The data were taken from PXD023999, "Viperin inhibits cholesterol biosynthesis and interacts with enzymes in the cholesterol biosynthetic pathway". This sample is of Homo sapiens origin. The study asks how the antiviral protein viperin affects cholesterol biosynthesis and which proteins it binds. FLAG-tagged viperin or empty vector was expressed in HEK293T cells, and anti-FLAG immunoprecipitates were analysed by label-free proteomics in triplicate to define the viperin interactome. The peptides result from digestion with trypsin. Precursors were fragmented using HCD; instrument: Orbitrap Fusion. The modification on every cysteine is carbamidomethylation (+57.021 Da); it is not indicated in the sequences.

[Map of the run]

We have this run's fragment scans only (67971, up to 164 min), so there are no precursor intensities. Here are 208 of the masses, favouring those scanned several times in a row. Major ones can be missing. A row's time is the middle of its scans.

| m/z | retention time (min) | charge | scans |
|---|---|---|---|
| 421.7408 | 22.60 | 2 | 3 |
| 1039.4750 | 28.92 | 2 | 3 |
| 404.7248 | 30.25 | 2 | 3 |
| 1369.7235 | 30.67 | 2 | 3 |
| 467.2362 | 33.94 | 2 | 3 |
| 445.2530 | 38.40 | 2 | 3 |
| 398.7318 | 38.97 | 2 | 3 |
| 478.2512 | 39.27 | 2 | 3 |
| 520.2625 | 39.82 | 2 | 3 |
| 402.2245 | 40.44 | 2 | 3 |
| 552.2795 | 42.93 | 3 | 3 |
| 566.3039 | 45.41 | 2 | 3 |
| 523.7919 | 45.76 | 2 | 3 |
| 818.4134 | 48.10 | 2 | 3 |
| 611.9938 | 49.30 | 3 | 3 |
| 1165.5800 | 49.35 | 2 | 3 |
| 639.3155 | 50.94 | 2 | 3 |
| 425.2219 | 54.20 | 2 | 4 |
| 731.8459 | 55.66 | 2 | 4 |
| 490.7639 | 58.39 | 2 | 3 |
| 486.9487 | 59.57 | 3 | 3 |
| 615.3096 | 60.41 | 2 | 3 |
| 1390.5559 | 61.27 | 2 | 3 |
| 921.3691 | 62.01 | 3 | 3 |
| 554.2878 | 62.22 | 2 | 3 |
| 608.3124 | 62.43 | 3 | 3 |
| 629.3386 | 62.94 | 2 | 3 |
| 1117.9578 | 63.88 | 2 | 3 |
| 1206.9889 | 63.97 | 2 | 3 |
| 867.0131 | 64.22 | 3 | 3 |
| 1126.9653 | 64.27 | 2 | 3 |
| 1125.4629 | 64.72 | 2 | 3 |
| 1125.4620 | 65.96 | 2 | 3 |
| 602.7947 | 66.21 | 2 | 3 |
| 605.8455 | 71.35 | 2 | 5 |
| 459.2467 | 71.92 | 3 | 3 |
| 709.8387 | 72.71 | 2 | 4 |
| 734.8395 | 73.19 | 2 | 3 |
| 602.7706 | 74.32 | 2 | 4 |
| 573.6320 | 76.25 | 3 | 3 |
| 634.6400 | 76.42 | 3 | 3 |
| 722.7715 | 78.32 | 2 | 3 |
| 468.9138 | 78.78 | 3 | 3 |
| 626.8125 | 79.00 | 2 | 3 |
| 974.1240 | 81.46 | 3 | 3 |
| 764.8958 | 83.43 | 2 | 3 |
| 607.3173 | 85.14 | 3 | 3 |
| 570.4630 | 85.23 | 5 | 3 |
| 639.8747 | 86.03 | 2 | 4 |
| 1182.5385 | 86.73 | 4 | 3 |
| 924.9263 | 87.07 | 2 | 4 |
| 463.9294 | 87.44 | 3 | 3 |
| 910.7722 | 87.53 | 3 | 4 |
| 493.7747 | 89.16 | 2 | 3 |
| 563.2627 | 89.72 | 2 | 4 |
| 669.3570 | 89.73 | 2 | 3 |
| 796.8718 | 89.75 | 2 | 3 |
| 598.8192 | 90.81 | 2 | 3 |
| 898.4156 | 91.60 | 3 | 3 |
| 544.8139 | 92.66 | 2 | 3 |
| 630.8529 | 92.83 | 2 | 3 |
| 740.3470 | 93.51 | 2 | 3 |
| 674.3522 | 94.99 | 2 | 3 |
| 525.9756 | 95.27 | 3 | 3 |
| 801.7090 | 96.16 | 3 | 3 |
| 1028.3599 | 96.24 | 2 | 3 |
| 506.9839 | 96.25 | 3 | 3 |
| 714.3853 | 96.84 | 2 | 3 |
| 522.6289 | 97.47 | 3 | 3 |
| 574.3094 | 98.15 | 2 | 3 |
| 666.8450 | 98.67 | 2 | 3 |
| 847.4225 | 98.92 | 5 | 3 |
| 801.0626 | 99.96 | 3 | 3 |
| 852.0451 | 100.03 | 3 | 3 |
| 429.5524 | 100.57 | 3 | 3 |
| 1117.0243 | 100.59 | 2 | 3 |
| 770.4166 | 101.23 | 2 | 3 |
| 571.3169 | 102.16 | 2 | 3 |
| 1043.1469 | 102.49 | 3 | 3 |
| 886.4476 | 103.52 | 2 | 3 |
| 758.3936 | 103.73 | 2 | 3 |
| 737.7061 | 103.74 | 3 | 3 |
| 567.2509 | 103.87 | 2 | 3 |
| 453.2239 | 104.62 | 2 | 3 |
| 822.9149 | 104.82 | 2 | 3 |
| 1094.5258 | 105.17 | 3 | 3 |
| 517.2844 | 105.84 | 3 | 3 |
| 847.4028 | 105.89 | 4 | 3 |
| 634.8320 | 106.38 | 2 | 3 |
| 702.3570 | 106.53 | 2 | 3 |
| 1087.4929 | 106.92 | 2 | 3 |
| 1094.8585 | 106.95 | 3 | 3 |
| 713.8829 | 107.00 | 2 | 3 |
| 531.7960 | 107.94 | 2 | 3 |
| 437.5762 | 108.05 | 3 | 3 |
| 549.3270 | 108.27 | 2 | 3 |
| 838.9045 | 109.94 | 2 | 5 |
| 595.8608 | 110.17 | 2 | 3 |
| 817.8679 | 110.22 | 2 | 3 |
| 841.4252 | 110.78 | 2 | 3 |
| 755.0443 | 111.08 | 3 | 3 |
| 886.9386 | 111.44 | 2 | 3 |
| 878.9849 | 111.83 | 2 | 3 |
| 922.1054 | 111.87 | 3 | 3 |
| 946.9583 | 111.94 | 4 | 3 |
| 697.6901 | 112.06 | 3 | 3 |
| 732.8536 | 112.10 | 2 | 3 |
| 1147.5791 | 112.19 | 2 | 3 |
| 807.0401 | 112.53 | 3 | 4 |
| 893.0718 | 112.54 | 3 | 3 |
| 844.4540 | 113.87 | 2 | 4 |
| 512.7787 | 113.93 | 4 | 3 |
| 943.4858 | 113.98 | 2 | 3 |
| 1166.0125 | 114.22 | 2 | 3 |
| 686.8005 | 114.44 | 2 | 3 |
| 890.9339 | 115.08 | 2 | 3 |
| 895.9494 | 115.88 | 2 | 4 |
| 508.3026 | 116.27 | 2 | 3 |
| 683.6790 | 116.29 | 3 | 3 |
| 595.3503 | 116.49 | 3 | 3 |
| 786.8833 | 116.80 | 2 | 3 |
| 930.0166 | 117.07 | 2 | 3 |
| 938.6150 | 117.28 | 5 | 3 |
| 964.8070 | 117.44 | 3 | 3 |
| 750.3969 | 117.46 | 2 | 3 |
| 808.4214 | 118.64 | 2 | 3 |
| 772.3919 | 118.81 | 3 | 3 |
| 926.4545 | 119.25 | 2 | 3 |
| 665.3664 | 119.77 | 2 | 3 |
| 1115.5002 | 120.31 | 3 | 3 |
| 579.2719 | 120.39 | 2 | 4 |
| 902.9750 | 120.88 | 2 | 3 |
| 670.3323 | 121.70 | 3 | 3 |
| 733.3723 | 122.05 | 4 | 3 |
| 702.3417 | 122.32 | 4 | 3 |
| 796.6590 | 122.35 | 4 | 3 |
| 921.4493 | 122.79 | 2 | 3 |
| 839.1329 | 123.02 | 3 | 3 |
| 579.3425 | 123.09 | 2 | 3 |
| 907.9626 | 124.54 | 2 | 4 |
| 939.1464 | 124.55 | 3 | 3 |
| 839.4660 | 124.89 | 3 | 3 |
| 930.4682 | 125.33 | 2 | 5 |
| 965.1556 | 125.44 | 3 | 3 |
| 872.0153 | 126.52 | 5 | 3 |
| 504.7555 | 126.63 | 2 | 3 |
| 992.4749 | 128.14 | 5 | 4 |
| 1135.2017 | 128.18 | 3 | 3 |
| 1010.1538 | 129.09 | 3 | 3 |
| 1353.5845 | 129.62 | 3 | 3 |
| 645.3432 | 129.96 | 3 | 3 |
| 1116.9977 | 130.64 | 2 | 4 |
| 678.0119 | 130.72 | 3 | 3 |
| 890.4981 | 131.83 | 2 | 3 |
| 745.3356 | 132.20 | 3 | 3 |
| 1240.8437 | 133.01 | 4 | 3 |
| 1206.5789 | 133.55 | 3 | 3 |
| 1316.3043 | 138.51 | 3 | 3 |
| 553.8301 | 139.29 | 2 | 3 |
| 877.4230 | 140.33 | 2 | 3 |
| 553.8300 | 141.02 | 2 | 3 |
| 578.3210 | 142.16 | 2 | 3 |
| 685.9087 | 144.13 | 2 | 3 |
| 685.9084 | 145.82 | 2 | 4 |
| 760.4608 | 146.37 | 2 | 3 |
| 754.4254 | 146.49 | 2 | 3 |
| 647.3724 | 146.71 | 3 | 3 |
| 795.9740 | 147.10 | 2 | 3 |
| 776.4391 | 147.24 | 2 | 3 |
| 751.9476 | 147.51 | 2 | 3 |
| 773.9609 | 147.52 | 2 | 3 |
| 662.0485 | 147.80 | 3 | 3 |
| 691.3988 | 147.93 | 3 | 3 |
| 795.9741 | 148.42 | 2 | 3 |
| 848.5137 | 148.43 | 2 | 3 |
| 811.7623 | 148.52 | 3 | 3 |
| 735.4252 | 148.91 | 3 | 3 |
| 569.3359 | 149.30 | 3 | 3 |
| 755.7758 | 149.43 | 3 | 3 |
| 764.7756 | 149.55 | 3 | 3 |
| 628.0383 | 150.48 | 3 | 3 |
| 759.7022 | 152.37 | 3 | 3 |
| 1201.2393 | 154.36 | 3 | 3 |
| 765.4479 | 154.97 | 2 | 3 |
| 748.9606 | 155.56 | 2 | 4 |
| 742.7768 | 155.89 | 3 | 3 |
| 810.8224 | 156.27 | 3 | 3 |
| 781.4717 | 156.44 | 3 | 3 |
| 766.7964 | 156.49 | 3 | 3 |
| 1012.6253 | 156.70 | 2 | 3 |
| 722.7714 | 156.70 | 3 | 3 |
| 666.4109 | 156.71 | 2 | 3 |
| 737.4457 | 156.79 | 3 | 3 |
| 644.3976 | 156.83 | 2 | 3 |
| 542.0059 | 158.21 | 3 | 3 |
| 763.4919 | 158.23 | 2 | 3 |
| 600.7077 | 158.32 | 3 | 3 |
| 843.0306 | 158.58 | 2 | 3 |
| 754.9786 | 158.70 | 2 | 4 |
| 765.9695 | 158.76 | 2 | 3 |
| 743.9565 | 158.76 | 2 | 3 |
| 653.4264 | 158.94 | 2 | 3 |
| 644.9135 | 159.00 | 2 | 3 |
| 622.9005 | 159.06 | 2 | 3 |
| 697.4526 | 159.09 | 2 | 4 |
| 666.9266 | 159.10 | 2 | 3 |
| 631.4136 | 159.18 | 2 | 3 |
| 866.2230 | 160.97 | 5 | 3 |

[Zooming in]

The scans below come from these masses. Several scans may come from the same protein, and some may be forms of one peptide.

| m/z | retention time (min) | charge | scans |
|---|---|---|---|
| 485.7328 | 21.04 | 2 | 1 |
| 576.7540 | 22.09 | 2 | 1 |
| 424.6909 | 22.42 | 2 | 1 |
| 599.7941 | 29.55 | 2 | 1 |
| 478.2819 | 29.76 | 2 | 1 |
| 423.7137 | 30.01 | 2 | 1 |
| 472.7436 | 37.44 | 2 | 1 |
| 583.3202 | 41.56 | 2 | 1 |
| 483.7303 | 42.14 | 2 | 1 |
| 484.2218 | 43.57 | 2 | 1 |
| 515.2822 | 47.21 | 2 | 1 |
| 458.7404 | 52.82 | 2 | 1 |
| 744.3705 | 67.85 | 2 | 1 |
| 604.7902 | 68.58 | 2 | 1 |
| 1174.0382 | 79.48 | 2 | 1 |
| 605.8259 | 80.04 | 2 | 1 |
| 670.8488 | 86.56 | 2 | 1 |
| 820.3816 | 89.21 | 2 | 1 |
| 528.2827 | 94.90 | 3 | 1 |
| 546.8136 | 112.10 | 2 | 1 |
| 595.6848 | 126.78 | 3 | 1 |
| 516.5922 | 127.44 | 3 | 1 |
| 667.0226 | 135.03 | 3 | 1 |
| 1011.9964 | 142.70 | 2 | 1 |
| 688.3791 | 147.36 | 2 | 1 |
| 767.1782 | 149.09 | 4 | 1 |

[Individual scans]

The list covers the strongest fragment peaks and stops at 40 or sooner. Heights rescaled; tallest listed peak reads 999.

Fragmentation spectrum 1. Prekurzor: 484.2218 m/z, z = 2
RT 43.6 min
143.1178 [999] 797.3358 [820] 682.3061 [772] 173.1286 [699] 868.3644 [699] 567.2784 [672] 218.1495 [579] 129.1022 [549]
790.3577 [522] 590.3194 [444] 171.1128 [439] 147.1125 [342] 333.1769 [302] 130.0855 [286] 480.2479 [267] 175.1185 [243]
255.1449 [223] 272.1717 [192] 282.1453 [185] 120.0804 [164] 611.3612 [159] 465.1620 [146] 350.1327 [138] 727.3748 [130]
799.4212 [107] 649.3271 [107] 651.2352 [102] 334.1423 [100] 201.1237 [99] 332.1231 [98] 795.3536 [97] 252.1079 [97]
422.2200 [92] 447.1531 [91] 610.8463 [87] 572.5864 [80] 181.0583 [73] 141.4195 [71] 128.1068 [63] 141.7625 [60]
Sequence: VADN[Deamidated]SFDAK, probability 0.99
Peak identities: 147.1125 [y1] | 218.1495 [y2] | 333.1769 [y3] | 480.2479 [y4] | 567.2784 [y5] | 682.3061 [y6] | 797.3358 [y7] | 868.3644 [y8] | 171.1128 [b2] | 129.1022 [y1-H2O] | 130.0855 [y1-NH3] | 201.1237 [y2-NH3] | 143.1178 [a2] | 332.1231 [N[Deamidated]SF-H2O internal] | 334.1423 [FDA internal] | 350.1327 [N[Deamidated]SF internal] | 465.1620 [DN[Deamidated]SF internal] | 120.0804 [F immonium]

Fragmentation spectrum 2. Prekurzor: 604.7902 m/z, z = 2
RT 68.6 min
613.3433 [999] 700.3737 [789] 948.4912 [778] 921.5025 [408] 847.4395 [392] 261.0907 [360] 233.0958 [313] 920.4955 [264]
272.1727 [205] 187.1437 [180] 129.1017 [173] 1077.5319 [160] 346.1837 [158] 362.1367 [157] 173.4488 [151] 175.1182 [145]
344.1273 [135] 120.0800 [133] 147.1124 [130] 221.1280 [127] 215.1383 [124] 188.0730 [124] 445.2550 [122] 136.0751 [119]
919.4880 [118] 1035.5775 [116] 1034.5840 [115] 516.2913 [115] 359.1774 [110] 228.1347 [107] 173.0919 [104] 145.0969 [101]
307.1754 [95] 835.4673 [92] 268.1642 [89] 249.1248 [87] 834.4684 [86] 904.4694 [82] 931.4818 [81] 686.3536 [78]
Sequence: METFSPAVGNR, probability 0.99
Peak identities: 175.1182 [y1] | 346.1837 [y3] | 445.2550 [y4] | 516.2913 [y5] | 613.3433 [y6] | 307.1754 [y6^2] | 700.3737 [y7] | 847.4395 [y8] | 948.4912 [y9] | 1077.5319 [y10] | 261.0907 [b2] | 362.1367 [b3] | 344.1273 [b3-H2O] | 233.0958 [a2] | 221.1280 [TF-CO internal] | 228.1347 [AVG internal] | 249.1248 [TF internal] | 268.1642 [PAV internal] | 120.0800 [F immonium]

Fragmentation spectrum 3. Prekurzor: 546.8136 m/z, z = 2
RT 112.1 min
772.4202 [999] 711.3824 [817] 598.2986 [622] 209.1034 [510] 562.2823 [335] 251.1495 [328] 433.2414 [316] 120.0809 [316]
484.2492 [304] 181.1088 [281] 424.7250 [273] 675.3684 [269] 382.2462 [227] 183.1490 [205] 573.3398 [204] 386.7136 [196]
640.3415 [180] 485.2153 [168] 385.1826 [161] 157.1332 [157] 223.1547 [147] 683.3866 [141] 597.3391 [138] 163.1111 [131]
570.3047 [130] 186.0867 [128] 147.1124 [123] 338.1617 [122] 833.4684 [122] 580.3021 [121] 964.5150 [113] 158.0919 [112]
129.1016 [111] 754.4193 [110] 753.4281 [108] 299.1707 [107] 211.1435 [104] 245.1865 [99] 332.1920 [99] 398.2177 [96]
Sequence: HAFEIIHLL, probability 0.98
Peak identities: 245.1865 [y2] | 382.2462 [y3] | 209.1034 [b2] | 485.2153 [b4] | 598.2986 [b5] | 711.3824 [b6] | 424.7250 [b7^2] | 338.1617 [b3-H2O] | 181.1088 [a2] | 570.3047 [a5] | 683.3866 [a6] | 120.0809 [F immonium]

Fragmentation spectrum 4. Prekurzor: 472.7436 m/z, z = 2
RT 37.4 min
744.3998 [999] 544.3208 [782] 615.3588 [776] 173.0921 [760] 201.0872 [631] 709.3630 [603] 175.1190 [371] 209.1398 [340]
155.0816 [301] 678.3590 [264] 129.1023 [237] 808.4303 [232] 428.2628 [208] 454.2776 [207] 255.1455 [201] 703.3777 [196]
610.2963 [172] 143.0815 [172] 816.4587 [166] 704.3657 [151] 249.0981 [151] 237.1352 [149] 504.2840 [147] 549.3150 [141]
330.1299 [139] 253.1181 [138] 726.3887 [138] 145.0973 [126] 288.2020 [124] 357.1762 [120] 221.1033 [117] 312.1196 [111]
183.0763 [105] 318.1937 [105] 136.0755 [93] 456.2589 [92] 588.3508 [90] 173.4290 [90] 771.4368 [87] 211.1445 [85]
Sequence: AEEAAGQLR, probability 0.99
Peak identities: 175.1190 [y1] | 288.2020 [y2] | 544.3208 [y5] | 615.3588 [y6] | 744.3998 [y7] | 201.0872 [b2] | 330.1299 [b3] | 456.2589 [y4-NH3] | 726.3887 [y7-H2O] | 183.0763 [b2-H2O] | 312.1196 [b3-H2O] | 173.0921 [a2] | 143.0815 [AA internal]

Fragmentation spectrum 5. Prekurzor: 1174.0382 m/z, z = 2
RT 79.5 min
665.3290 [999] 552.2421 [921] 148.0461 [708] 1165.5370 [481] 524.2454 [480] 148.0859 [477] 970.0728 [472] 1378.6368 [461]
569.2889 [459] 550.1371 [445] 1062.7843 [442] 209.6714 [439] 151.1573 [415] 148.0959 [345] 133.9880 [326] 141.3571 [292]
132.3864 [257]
Sequence: no peptide assigned

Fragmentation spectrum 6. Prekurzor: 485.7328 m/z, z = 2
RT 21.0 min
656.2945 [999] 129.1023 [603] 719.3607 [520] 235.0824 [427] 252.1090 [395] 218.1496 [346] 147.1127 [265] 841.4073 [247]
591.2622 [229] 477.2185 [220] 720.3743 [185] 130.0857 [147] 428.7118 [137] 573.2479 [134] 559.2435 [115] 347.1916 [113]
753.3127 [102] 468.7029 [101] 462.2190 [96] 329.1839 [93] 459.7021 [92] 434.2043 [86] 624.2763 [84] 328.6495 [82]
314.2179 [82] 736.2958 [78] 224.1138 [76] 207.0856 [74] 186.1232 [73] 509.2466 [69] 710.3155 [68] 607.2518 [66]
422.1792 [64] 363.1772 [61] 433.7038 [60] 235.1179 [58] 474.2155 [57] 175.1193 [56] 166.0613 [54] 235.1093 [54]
Sequence: NHKEDEAK, probability 0.99
Peak identities: 147.1127 [y1] | 218.1496 [y2] | 347.1916 [y3] | 462.2190 [y4] | 591.2622 [y5] | 719.3607 [y6] | 428.7118 [y7^2] | 252.1090 [b2] | 509.2466 [b4] | 624.2763 [b5] | 753.3127 [b6] | 129.1023 [y1-H2O] | 130.0857 [y1-NH3] | 329.1839 [y3-H2O] | 573.2479 [y5-H2O] | 235.0824 [b2-NH3] | 363.1772 [b3-NH3] | 607.2518 [b5-NH3] | 736.2958 [b6-NH3] | 224.1138 [a2] | 477.2185 [precursor-NH3^2]
Further peaks fit a co-eluting peptide: KGKPHCSR, charge 2, m/z 485.26; its peaks: 175.1193 [y1] | 186.1232 [b2] | 314.2179 [b3] | 422.1792 [y3] | 559.2435 [y4] | 656.2945 [y5] | 841.4073 [y7]

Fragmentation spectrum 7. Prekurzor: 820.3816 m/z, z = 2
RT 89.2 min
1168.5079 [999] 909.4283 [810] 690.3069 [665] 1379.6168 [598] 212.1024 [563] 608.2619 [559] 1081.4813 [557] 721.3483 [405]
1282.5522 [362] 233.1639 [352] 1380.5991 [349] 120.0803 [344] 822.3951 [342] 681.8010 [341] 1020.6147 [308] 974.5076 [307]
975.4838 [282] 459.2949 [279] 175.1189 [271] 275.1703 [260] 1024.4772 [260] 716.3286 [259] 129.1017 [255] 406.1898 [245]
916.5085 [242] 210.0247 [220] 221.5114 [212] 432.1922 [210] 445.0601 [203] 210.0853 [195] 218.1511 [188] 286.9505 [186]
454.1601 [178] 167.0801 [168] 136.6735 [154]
Sequence: FLPNSGDSTLAMCAR, probability 0.99
Peak identities: 175.1189 [y1] | 406.1898 [y3] | 608.2619 [y5] | 721.3483 [y6] | 822.3951 [y7] | 909.4283 [y8] | 1081.4813 [y10] | 1168.5079 [y11] | 1282.5522 [y12] | 1379.6168 [y13] | 690.3069 [y13^2] | 233.1639 [a2] | 212.1024 [PN internal] | 120.0803 [F immonium]

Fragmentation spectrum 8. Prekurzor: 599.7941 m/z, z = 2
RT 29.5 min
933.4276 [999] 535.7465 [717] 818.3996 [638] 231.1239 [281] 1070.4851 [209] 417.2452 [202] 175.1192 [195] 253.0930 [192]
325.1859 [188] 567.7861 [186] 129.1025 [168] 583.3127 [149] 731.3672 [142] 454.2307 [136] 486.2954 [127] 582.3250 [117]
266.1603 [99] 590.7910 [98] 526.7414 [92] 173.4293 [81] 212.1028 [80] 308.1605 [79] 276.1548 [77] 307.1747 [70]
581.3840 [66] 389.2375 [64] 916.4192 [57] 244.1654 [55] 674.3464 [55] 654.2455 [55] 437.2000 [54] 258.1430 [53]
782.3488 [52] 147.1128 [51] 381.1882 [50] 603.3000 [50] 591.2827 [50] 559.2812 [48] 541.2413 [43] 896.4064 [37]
Sequence: KHDSGAADLER, probability 0.99
Peak identities: 175.1192 [y1] | 417.2452 [y3] | 674.3464 [y6] | 731.3672 [y7] | 818.3996 [y8] | 933.4276 [y9] | 1070.4851 [y10] | 535.7465 [y10^2] | 266.1603 [b2] | 381.1882 [b3] | 782.3488 [b8] | 526.7414 [y10-H2O^2] | 590.7910 [precursor-H2O^2] | 591.2827 [precursor-NH3^2] | 253.0930 [HD internal]

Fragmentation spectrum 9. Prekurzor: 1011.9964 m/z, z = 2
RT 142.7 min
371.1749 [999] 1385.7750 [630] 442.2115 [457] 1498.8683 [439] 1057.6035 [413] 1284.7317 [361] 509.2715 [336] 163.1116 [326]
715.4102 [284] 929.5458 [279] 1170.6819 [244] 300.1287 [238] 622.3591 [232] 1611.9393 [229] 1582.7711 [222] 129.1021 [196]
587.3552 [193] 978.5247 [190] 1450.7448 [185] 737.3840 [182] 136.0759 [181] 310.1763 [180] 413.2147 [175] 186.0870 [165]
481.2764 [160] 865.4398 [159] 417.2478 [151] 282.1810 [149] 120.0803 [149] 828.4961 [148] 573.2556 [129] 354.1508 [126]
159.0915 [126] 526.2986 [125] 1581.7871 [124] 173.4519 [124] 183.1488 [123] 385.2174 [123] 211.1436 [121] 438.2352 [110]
Sequence: CPLAMTEELLQDLAQYK, probability 0.99
Peak identities: 310.1763 [y2] | 438.2352 [y3] | 509.2715 [y4] | 622.3591 [y5] | 737.3840 [y6] | 865.4398 [y7] | 978.5247 [y8] | 1450.7448 [y12] | 1581.7871 [y13] | 371.1749 [b3] | 442.2115 [b4] | 573.2556 [b5] | 129.1021 [y1-H2O] | 282.1810 [PLA internal] | 136.0759 [Y immonium]

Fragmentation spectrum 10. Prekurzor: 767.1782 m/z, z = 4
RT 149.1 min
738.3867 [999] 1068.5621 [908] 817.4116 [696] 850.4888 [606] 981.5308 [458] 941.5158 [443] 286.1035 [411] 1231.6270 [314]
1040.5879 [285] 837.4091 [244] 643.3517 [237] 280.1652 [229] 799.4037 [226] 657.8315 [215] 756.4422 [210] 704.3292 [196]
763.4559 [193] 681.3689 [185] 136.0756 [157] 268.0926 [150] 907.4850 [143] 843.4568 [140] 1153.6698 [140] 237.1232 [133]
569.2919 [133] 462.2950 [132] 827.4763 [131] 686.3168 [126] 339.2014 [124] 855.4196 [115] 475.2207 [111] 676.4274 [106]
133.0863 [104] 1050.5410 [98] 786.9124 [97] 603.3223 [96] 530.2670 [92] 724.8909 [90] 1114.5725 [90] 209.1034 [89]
Sequence: HAFEIIHLLTGENPLQVLVNAIINSGPR, probability 0.90
Peak identities: 530.2670 [y5] | 643.3517 [y6] | 756.4422 [y7] | 827.4763 [y8] | 941.5158 [y9] | 1040.5879 [y10] | 1153.6698 [y11] | 209.1034 [b2] | 681.3689 [b12^2] | 738.3867 [b13^2] | 786.9124 [b14^2] | 843.4568 [b15^2] | 907.4850 [b16^2] | 339.2014 [PLQ internal]
Further peaks fit a co-eluting peptide: DSTYSMSSTLTLTK, charge 2, m/z 767.87; its peaks: 462.2950 [y4] | 676.4274 [y6] | 763.4559 [y7] | 850.4888 [y8] | 981.5308 [y9] | 1068.5621 [y10] | 1231.6270 [y11]

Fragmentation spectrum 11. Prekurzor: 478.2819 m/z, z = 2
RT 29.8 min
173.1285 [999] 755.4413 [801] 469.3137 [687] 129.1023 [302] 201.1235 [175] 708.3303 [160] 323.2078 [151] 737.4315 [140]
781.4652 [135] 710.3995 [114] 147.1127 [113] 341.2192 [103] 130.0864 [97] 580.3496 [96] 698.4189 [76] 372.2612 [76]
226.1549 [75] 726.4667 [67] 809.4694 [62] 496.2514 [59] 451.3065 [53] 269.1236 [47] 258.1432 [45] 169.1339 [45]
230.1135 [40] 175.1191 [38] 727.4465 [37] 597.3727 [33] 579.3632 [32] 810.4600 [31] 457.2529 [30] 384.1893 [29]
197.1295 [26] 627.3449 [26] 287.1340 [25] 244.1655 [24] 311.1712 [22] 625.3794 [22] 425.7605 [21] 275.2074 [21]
Sequence: SLGTQPPKK, probability 0.99
Peak identities: 147.1127 [y1] | 275.2074 [y2] | 372.2612 [y3] | 469.3137 [y4] | 597.3727 [y5] | 698.4189 [y6] | 755.4413 [y7] | 201.1235 [b2] | 258.1432 [b3] | 129.1023 [y1-H2O] | 130.0864 [y1-NH3] | 451.3065 [y4-H2O] | 580.3496 [y5-NH3] | 737.4315 [y7-H2O] | 425.7605 [y8-H2O^2] | 173.1285 [a2] | 226.1549 [PK internal] | 230.1135 [TQ internal] | 269.1236 [GTQ-H2O internal] | 287.1340 [GTQ internal] | 323.2078 [PPK internal] | 384.1893 [GTQP internal]

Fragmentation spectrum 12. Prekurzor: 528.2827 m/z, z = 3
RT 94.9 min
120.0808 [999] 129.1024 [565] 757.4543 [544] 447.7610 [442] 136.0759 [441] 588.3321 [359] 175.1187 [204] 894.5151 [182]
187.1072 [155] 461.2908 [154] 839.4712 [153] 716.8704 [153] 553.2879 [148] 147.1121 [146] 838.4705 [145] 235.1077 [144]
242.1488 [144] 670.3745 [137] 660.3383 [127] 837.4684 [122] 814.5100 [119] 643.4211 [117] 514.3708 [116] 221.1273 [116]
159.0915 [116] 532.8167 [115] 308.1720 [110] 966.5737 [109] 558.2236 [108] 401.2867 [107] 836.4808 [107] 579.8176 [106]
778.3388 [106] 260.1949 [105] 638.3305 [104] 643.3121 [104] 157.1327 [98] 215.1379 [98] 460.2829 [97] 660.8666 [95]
Sequence: QDFQGLHNELLLR, probability 0.99
Peak identities: 175.1187 [y1] | 401.2867 [y3] | 514.3708 [y4] | 757.4543 [y6] | 894.5151 [y7] | 447.7610 [y7^2] | 532.8167 [y9^2] | 670.3745 [y11^2] | 588.3321 [y10-NH3^2] | 308.1720 [GLH internal] | 120.0808 [F immonium]

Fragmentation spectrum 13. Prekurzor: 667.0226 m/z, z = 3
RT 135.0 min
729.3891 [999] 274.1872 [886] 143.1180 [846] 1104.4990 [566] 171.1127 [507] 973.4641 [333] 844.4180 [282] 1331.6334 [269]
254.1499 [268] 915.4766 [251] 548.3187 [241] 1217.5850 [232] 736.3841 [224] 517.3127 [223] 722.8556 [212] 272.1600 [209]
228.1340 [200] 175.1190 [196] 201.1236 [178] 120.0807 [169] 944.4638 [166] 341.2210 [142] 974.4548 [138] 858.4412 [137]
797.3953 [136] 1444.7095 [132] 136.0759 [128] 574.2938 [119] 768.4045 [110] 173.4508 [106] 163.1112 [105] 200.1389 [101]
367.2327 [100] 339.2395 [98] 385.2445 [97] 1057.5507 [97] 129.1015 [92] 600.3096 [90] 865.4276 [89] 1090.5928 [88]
Sequence: AVLGTLLNLMEDPDKDVR, probability 0.99
Peak identities: 175.1190 [y1] | 274.1872 [y2] | 517.3127 [y4] | 729.3891 [y6] | 844.4180 [y7] | 973.4641 [y8] | 1104.4990 [y9] | 1217.5850 [y10] | 1331.6334 [y11] | 1444.7095 [y12] | 722.8556 [y12^2] | 858.4412 [y15^2] | 171.1127 [b2] | 341.2210 [b4] | 143.1180 [a2] | 200.1389 [LN-CO internal] | 228.1340 [LN internal] | 254.1499 [LGT-H2O internal] | 272.1600 [LGT internal] | 385.2445 [LGTL internal]

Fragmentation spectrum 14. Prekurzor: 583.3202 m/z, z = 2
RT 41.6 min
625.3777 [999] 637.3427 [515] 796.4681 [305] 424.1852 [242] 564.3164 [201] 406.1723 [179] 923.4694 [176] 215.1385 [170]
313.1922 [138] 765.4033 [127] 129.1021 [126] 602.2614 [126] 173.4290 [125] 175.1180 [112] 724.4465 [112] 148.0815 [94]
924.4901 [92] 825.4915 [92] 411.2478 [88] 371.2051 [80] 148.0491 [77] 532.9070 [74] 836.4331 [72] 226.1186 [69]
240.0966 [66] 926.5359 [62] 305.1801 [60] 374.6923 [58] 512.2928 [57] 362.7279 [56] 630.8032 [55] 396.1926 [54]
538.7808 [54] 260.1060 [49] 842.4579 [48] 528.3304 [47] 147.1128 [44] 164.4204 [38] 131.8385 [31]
Sequence: [Gln->pyro-Glu]-QQTTVPQKPR, probability 0.99
Peak identities: 175.1180 [y1] | 528.3304 [y4] | 625.3777 [y5] | 313.1922 [y5^2] | 724.4465 [y6] | 362.7279 [y6^2] | 825.4915 [y7] | 926.5359 [y8] | 240.0966 [b2] | 424.1852 [b4-H2O]

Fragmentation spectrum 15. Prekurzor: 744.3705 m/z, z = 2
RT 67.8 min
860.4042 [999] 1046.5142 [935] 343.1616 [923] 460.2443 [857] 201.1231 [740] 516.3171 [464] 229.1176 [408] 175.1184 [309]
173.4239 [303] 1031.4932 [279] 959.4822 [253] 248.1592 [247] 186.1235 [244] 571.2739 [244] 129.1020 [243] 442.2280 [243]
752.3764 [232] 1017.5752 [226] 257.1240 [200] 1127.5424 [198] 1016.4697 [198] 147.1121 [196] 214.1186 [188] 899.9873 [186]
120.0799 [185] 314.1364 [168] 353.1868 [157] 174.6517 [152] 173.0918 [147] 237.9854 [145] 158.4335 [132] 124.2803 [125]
Sequence: DINVSVGSQQPDTK, probability 0.99
Peak identities: 147.1121 [y1] | 248.1592 [y2] | 460.2443 [y4] | 860.4042 [y8] | 959.4822 [y9] | 1046.5142 [y10] | 229.1176 [b2] | 343.1616 [b3] | 442.2280 [b4] | 129.1020 [y1-H2O] | 571.2739 [y5-NH3] | 201.1231 [a2] | 186.1235 [NV-CO internal] | 214.1186 [NV internal] | 257.1240 [QQ internal] | 314.1364 [PDT internal]

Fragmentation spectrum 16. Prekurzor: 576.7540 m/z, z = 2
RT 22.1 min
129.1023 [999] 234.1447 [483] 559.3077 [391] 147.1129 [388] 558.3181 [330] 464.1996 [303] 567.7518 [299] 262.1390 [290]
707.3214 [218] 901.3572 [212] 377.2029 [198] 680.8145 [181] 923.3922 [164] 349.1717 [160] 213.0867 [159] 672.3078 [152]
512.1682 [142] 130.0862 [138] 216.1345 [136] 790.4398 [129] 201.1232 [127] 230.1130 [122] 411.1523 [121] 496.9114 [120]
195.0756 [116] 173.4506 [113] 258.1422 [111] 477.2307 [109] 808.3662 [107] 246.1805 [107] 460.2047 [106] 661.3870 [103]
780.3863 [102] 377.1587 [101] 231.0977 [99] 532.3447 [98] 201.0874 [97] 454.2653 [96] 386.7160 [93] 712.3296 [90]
Sequence: QTDTETQDSK, probability 0.99
Peak identities: 147.1129 [y1] | 234.1447 [y2] | 349.1717 [y3] | 477.2307 [y4] | 707.3214 [y6] | 808.3662 [y7] | 923.3922 [y8] | 230.1130 [b2] | 129.1023 [y1-H2O] | 130.0862 [y1-NH3] | 216.1345 [y2-H2O] | 460.2047 [y4-NH3] | 213.0867 [b2-NH3] | 901.3572 [b8-H2O] | 567.7518 [precursor-H2O^2]

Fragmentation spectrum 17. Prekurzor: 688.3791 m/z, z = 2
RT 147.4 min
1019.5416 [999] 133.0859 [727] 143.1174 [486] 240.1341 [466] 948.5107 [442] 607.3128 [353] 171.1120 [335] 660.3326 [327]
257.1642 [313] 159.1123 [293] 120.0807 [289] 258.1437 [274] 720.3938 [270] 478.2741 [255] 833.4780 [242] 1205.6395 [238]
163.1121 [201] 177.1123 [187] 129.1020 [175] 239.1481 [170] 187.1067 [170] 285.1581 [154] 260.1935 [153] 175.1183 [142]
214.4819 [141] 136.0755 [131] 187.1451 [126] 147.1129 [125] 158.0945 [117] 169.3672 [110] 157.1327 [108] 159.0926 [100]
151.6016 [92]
Sequence: GLSVADLIESMLK, probability 0.99
Peak identities: 147.1129 [y1] | 260.1935 [y2] | 478.2741 [y4] | 607.3128 [y5] | 720.3938 [y6] | 833.4780 [y7] | 948.5107 [y8] | 1019.5416 [y9] | 1205.6395 [y11] | 171.1120 [b2] | 258.1437 [b3] | 129.1020 [y1-H2O] | 240.1341 [b3-H2O] | 143.1174 [a2] | 159.1123 [SV-CO internal] | 187.1067 [SV internal]

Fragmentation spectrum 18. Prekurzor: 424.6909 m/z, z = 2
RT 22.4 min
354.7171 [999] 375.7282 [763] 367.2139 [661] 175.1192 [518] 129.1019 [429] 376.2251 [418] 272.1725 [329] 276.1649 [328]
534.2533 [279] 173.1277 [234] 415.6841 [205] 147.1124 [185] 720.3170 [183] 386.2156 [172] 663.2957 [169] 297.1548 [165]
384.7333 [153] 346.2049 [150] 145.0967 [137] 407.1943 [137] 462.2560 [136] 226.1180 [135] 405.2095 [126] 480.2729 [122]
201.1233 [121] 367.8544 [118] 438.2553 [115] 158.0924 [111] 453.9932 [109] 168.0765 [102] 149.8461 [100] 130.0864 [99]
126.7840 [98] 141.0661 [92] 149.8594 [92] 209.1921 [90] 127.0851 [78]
Sequence: QGEEETR, probability 0.99
Peak identities: 175.1192 [y1] | 276.1649 [y2] | 405.2095 [y3] | 534.2533 [y4] | 663.2957 [y5] | 720.3170 [y6] | 168.0765 [b2-H2O] | 158.0924 [a2] | 415.6841 [precursor-H2O^2]

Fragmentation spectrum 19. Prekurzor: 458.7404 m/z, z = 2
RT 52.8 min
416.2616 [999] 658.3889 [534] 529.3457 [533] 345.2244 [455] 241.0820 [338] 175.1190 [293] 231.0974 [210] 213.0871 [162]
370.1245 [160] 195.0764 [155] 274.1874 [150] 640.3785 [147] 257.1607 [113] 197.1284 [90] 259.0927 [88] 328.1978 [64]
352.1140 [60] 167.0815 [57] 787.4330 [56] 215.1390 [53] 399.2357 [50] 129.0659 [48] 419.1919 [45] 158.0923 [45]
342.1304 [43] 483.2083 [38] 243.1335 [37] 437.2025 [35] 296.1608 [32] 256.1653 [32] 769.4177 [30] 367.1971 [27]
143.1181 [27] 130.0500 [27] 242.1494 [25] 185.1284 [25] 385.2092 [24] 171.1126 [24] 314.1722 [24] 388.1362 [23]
Sequence: EEELAAVR, probability 0.99
Peak identities: 175.1190 [y1] | 274.1874 [y2] | 345.2244 [y3] | 416.2616 [y4] | 529.3457 [y5] | 658.3889 [y6] | 787.4330 [y7] | 259.0927 [b2] | 388.1362 [b3] | 158.0923 [y1-NH3] | 257.1607 [y2-NH3] | 328.1978 [y3-NH3] | 399.2357 [y4-NH3] | 640.3785 [y6-H2O] | 769.4177 [y7-H2O] | 241.0820 [b2-H2O] | 370.1245 [b3-H2O] | 483.2083 [b4-H2O] | 231.0974 [a2] | 143.1181 [AV-CO internal] | 171.1126 [AV internal] | 185.1284 [LA internal] | 215.1390 [EL-CO internal] | 242.1494 [AAV internal] | 243.1335 [EL internal] | 256.1653 [LAA internal] | 296.1608 [ELA-H2O internal] | 314.1722 [ELA internal] | 385.2092 [ELAA internal]

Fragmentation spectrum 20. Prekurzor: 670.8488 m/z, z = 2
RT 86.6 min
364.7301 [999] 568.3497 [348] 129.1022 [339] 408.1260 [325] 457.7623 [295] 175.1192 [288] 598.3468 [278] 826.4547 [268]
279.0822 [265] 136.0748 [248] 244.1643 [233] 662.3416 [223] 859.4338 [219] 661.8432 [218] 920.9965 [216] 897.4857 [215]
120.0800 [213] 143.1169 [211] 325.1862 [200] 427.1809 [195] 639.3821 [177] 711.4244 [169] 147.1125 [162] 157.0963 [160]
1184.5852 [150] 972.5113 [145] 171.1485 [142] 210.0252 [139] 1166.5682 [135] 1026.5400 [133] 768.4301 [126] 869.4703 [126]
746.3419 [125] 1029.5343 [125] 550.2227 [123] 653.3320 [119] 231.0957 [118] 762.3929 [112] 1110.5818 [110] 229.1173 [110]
Sequence: RPLDEAVAGAEGR, probability 0.40
Peak identities: 175.1192 [y1] | 859.4338 [y9] | 1184.5852 [y12] | 1166.5682 [b12] | 661.8432 [precursor-H2O^2] | 662.3416 [precursor-NH3^2]

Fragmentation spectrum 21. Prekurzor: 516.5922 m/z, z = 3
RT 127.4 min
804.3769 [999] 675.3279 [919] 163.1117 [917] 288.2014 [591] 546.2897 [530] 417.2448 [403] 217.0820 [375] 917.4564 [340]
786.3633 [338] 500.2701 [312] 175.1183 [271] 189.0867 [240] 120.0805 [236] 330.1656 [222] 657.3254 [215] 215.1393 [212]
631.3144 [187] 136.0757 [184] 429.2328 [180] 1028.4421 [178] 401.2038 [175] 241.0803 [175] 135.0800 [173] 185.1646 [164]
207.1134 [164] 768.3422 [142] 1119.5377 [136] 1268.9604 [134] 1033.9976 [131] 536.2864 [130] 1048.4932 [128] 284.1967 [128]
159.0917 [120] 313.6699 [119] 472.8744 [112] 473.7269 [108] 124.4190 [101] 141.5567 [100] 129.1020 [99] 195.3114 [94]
Sequence: SELVAMLEEEELR, probability 0.99
Peak identities: 175.1183 [y1] | 288.2014 [y2] | 417.2448 [y3] | 546.2897 [y4] | 675.3279 [y5] | 804.3769 [y6] | 917.4564 [y7] | 1048.4932 [y8] | 1119.5377 [y9] | 217.0820 [b2] | 330.1656 [b3] | 429.2328 [b4] | 500.2701 [b5] | 631.3144 [b6] | 657.3254 [y5-H2O] | 786.3633 [y6-H2O] | 189.0867 [a2] | 284.1967 [LVA internal]

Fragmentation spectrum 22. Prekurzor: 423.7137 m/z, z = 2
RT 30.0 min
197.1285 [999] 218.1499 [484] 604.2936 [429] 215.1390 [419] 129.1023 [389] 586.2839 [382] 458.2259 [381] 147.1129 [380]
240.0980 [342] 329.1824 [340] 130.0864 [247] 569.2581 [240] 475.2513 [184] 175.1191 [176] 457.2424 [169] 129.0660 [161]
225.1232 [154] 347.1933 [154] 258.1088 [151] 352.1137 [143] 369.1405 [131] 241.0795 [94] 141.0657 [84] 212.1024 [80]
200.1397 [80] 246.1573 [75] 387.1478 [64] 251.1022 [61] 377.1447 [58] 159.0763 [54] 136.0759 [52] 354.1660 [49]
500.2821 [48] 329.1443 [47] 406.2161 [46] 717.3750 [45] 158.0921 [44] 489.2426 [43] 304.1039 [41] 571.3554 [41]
Sequence: ELEQEAK, probability 0.99
Peak identities: 147.1129 [y1] | 218.1499 [y2] | 347.1933 [y3] | 475.2513 [y4] | 604.2936 [y5] | 717.3750 [y6] | 129.1023 [y1-H2O] | 130.0864 [y1-NH3] | 200.1397 [y2-H2O] | 329.1824 [y3-H2O] | 457.2424 [y4-H2O] | 458.2259 [y4-NH3] | 586.2839 [y5-H2O] | 225.1232 [b2-H2O] | 354.1660 [b3-H2O] | 215.1390 [a2] | 240.0980 [EQ-H2O internal] | 258.1088 [EQ internal] | 329.1443 [QEA internal] | 369.1405 [EQE-H2O internal] | 387.1478 [EQE internal]

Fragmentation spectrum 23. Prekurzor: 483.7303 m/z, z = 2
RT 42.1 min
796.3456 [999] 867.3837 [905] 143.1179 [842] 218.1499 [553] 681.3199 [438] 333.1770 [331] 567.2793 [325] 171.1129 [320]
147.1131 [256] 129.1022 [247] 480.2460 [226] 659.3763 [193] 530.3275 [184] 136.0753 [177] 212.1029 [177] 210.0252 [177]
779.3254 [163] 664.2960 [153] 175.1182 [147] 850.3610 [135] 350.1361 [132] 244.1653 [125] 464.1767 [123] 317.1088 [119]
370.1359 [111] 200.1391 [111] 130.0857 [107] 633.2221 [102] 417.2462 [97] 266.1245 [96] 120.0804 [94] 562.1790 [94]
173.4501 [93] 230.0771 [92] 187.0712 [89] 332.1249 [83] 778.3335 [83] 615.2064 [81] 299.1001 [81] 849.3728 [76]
Compared with scan 1, this peptide measures about 0.98 Da lighter. Recurring here: that scan's b2, y1, y2, y3, y4 and y5. Moved by the same mass: that scan's y6 to 681.3199, y7 to 796.3456, y8 to 867.3837.
Sequence: VADNSFDAK, probability 0.99
Peak identities: 147.1131 [y1] | 218.1499 [y2] | 333.1770 [y3] | 480.2460 [y4] | 567.2793 [y5] | 681.3199 [y6] | 796.3456 [y7] | 867.3837 [y8] | 171.1129 [b2] | 129.1022 [y1-H2O] | 130.0857 [y1-NH3] | 200.1391 [y2-H2O] | 664.2960 [y6-NH3] | 778.3335 [y7-H2O] | 779.3254 [y7-NH3] | 849.3728 [y8-H2O] | 850.3610 [y8-NH3] | 143.1179 [a2] | 187.0712 [AD internal] | 230.0771 [DN internal] | 299.1001 [DNS-H2O internal] | 317.1088 [DNS internal] | 332.1249 [SFD-H2O internal] | 350.1361 [SFD internal] | 464.1767 [DNSF internal] | 120.0804 [F immonium]

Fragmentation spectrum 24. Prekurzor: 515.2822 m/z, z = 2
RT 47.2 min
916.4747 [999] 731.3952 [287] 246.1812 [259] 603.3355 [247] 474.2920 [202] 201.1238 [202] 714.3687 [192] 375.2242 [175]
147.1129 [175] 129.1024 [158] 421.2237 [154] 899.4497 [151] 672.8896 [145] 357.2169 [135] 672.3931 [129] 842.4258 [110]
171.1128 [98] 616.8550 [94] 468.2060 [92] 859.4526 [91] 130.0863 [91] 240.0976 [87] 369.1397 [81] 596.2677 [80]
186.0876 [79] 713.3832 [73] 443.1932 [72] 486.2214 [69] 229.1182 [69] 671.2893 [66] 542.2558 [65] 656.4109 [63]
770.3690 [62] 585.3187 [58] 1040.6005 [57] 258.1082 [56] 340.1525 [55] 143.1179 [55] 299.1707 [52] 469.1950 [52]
Sequence: QGLPATSDIK, probability 0.99
Peak identities: 147.1129 [y1] | 375.2242 [y3] | 731.3952 [y7] | 186.0876 [b2] | 299.1707 [b3] | 770.3690 [b8] | 129.1024 [y1-H2O] | 130.0863 [y1-NH3] | 357.2169 [y3-H2O] | 713.3832 [y7-H2O] | 714.3687 [y7-NH3]

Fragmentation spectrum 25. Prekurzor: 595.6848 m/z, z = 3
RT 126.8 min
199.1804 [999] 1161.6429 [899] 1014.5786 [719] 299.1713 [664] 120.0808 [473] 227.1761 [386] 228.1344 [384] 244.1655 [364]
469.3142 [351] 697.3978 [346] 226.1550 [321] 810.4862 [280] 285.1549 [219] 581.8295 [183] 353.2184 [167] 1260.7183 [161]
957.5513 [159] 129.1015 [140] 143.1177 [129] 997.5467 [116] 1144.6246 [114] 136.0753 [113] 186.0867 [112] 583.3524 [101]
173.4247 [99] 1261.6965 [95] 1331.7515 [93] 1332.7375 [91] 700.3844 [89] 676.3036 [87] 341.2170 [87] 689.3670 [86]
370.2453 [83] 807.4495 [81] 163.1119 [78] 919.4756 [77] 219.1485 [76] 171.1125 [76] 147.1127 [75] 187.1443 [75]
Sequence: IILNAVFGFINNPKPK, probability 0.99
Peak identities: 147.1127 [y1] | 244.1655 [y2] | 469.3142 [y4] | 583.3524 [y5] | 697.3978 [y6] | 810.4862 [y7] | 957.5513 [y8] | 1014.5786 [y9] | 1161.6429 [y10] | 1260.7183 [y11] | 1331.7515 [y12] | 227.1761 [b2] | 129.1015 [y1-H2O] | 226.1550 [y2-H2O] | 997.5467 [y9-NH3] | 1144.6246 [y10-NH3] | 199.1804 [a2] | 143.1177 [AV-CO internal] | 171.1125 [AV internal] | 186.0867 [NA internal] | 228.1344 [LN internal] | 285.1549 [NAV internal] | 299.1713 [LNA internal] | 341.2170 [ILN internal] | 120.0808 [F immonium]

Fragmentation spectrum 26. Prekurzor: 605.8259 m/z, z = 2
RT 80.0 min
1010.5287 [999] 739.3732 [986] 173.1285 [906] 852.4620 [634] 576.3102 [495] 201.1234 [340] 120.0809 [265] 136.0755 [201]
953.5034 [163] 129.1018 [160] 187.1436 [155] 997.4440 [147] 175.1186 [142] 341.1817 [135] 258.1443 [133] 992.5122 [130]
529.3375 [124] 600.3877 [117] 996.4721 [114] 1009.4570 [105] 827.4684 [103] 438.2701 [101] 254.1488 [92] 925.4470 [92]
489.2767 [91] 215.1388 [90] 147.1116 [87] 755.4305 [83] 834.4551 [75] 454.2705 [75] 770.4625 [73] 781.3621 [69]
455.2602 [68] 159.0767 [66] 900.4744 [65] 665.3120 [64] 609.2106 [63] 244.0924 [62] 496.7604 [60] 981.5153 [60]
Sequence: SLGTLYSQVSR, probability 0.99
Peak identities: 175.1186 [y1] | 489.2767 [y4] | 576.3102 [y5] | 739.3732 [y6] | 852.4620 [y7] | 953.5034 [y8] | 1010.5287 [y9] | 201.1234 [b2] | 258.1443 [b3] | 834.4551 [y7-H2O] | 992.5122 [y9-H2O] | 496.7604 [y9-H2O^2] | 341.1817 [b4-H2O] | 454.2705 [b5-H2O] | 173.1285 [a2] | 159.0767 [GT internal] | 187.1436 [TL-CO internal] | 215.1388 [TL internal] | 136.0755 [Y immonium]

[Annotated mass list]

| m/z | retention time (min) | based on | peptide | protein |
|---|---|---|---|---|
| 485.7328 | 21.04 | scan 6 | NHKEDEAK | AP3D1 |
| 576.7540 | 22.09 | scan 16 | QTDTETQDSK | LRBA |
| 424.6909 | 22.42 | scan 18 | QGEEETR | KNOP1 |
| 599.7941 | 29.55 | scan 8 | KHDSGAADLER | HYPK |
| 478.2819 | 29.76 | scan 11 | SLGTQPPKK | NOLC1 |
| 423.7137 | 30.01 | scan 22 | ELEQEAK | MFAP1 (or a close relative) |
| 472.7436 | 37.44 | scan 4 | AEEAAGQLR | RDH14 |
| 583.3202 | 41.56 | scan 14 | [Gln->pyro-Glu]-QQTTVPQKPR | POLDIP3 |
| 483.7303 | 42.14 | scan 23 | VADNSFDAK | NOLC1 |
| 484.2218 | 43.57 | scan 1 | VADN[Deamidated]SFDAK | NOLC1 |
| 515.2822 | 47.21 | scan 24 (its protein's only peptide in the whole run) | QGLPATSDIK | ATP8A1 (rests on one peptide) |
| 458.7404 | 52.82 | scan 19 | EEELAAVR | MMTAG2 |
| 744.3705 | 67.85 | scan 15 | DINVSVGSQQPDTK | LRBA |
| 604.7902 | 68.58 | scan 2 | METFSPAVGNR | HAUS6 |
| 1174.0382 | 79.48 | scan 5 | unknown | - |
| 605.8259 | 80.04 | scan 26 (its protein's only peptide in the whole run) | SLGTLYSQVSR | RUSC1 (rests on one peptide) |
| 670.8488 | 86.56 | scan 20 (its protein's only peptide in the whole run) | RPLDEAVAGAEGR (only a guess) | DENND6A, if the peptide is right (rests on one peptide) |
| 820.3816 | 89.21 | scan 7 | FLPNSGDSTLAMCAR | DCAF8 |
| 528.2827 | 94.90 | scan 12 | QDFQGLHNELLLR | ATR |
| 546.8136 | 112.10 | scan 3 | HAFEIIHLL | RPS5 |
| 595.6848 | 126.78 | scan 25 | IILNAVFGFINNPKPK | TOR1A |
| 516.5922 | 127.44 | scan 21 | SELVAMLEEEELR | ARL1 |
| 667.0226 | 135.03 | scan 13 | AVLGTLLNLMEDPDKDVR | ATR |
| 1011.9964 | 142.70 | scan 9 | CPLAMTEELLQDLAQYK | SDAD1 |
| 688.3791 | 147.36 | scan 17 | GLSVADLIESMLK | LDHB |
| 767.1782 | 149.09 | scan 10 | HAFEIIHLLTGENPLQVLVNAIINSGPR | RPS5 |

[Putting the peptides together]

- Scans 1, 11 and 23: 2 peptides of Nucleolar and coiled-body phosphoprotein 1 (NOLC1, Q14978). These scans cover residues 303-311 and 639-647 of its 699 residues.
- Scans 3 and 10: 2 peptides of Small ribosomal subunit protein uS7 (RPS5, P46782). These scans cover residues 95-122 of its 204 residues.
- Scans 12 and 13: 2 peptides of Serine/threonine-protein kinase ATR (ATR, Q13535). These scans cover residues 804-821 and 1070-1082 of its 2644 residues.
- Scans 15 and 16: 2 peptides of Lipopolysaccharide-responsive and beige-like anchor protein (LRBA, P50851). These scans cover residues 964-977 and 1166-1175 of its 2863 residues.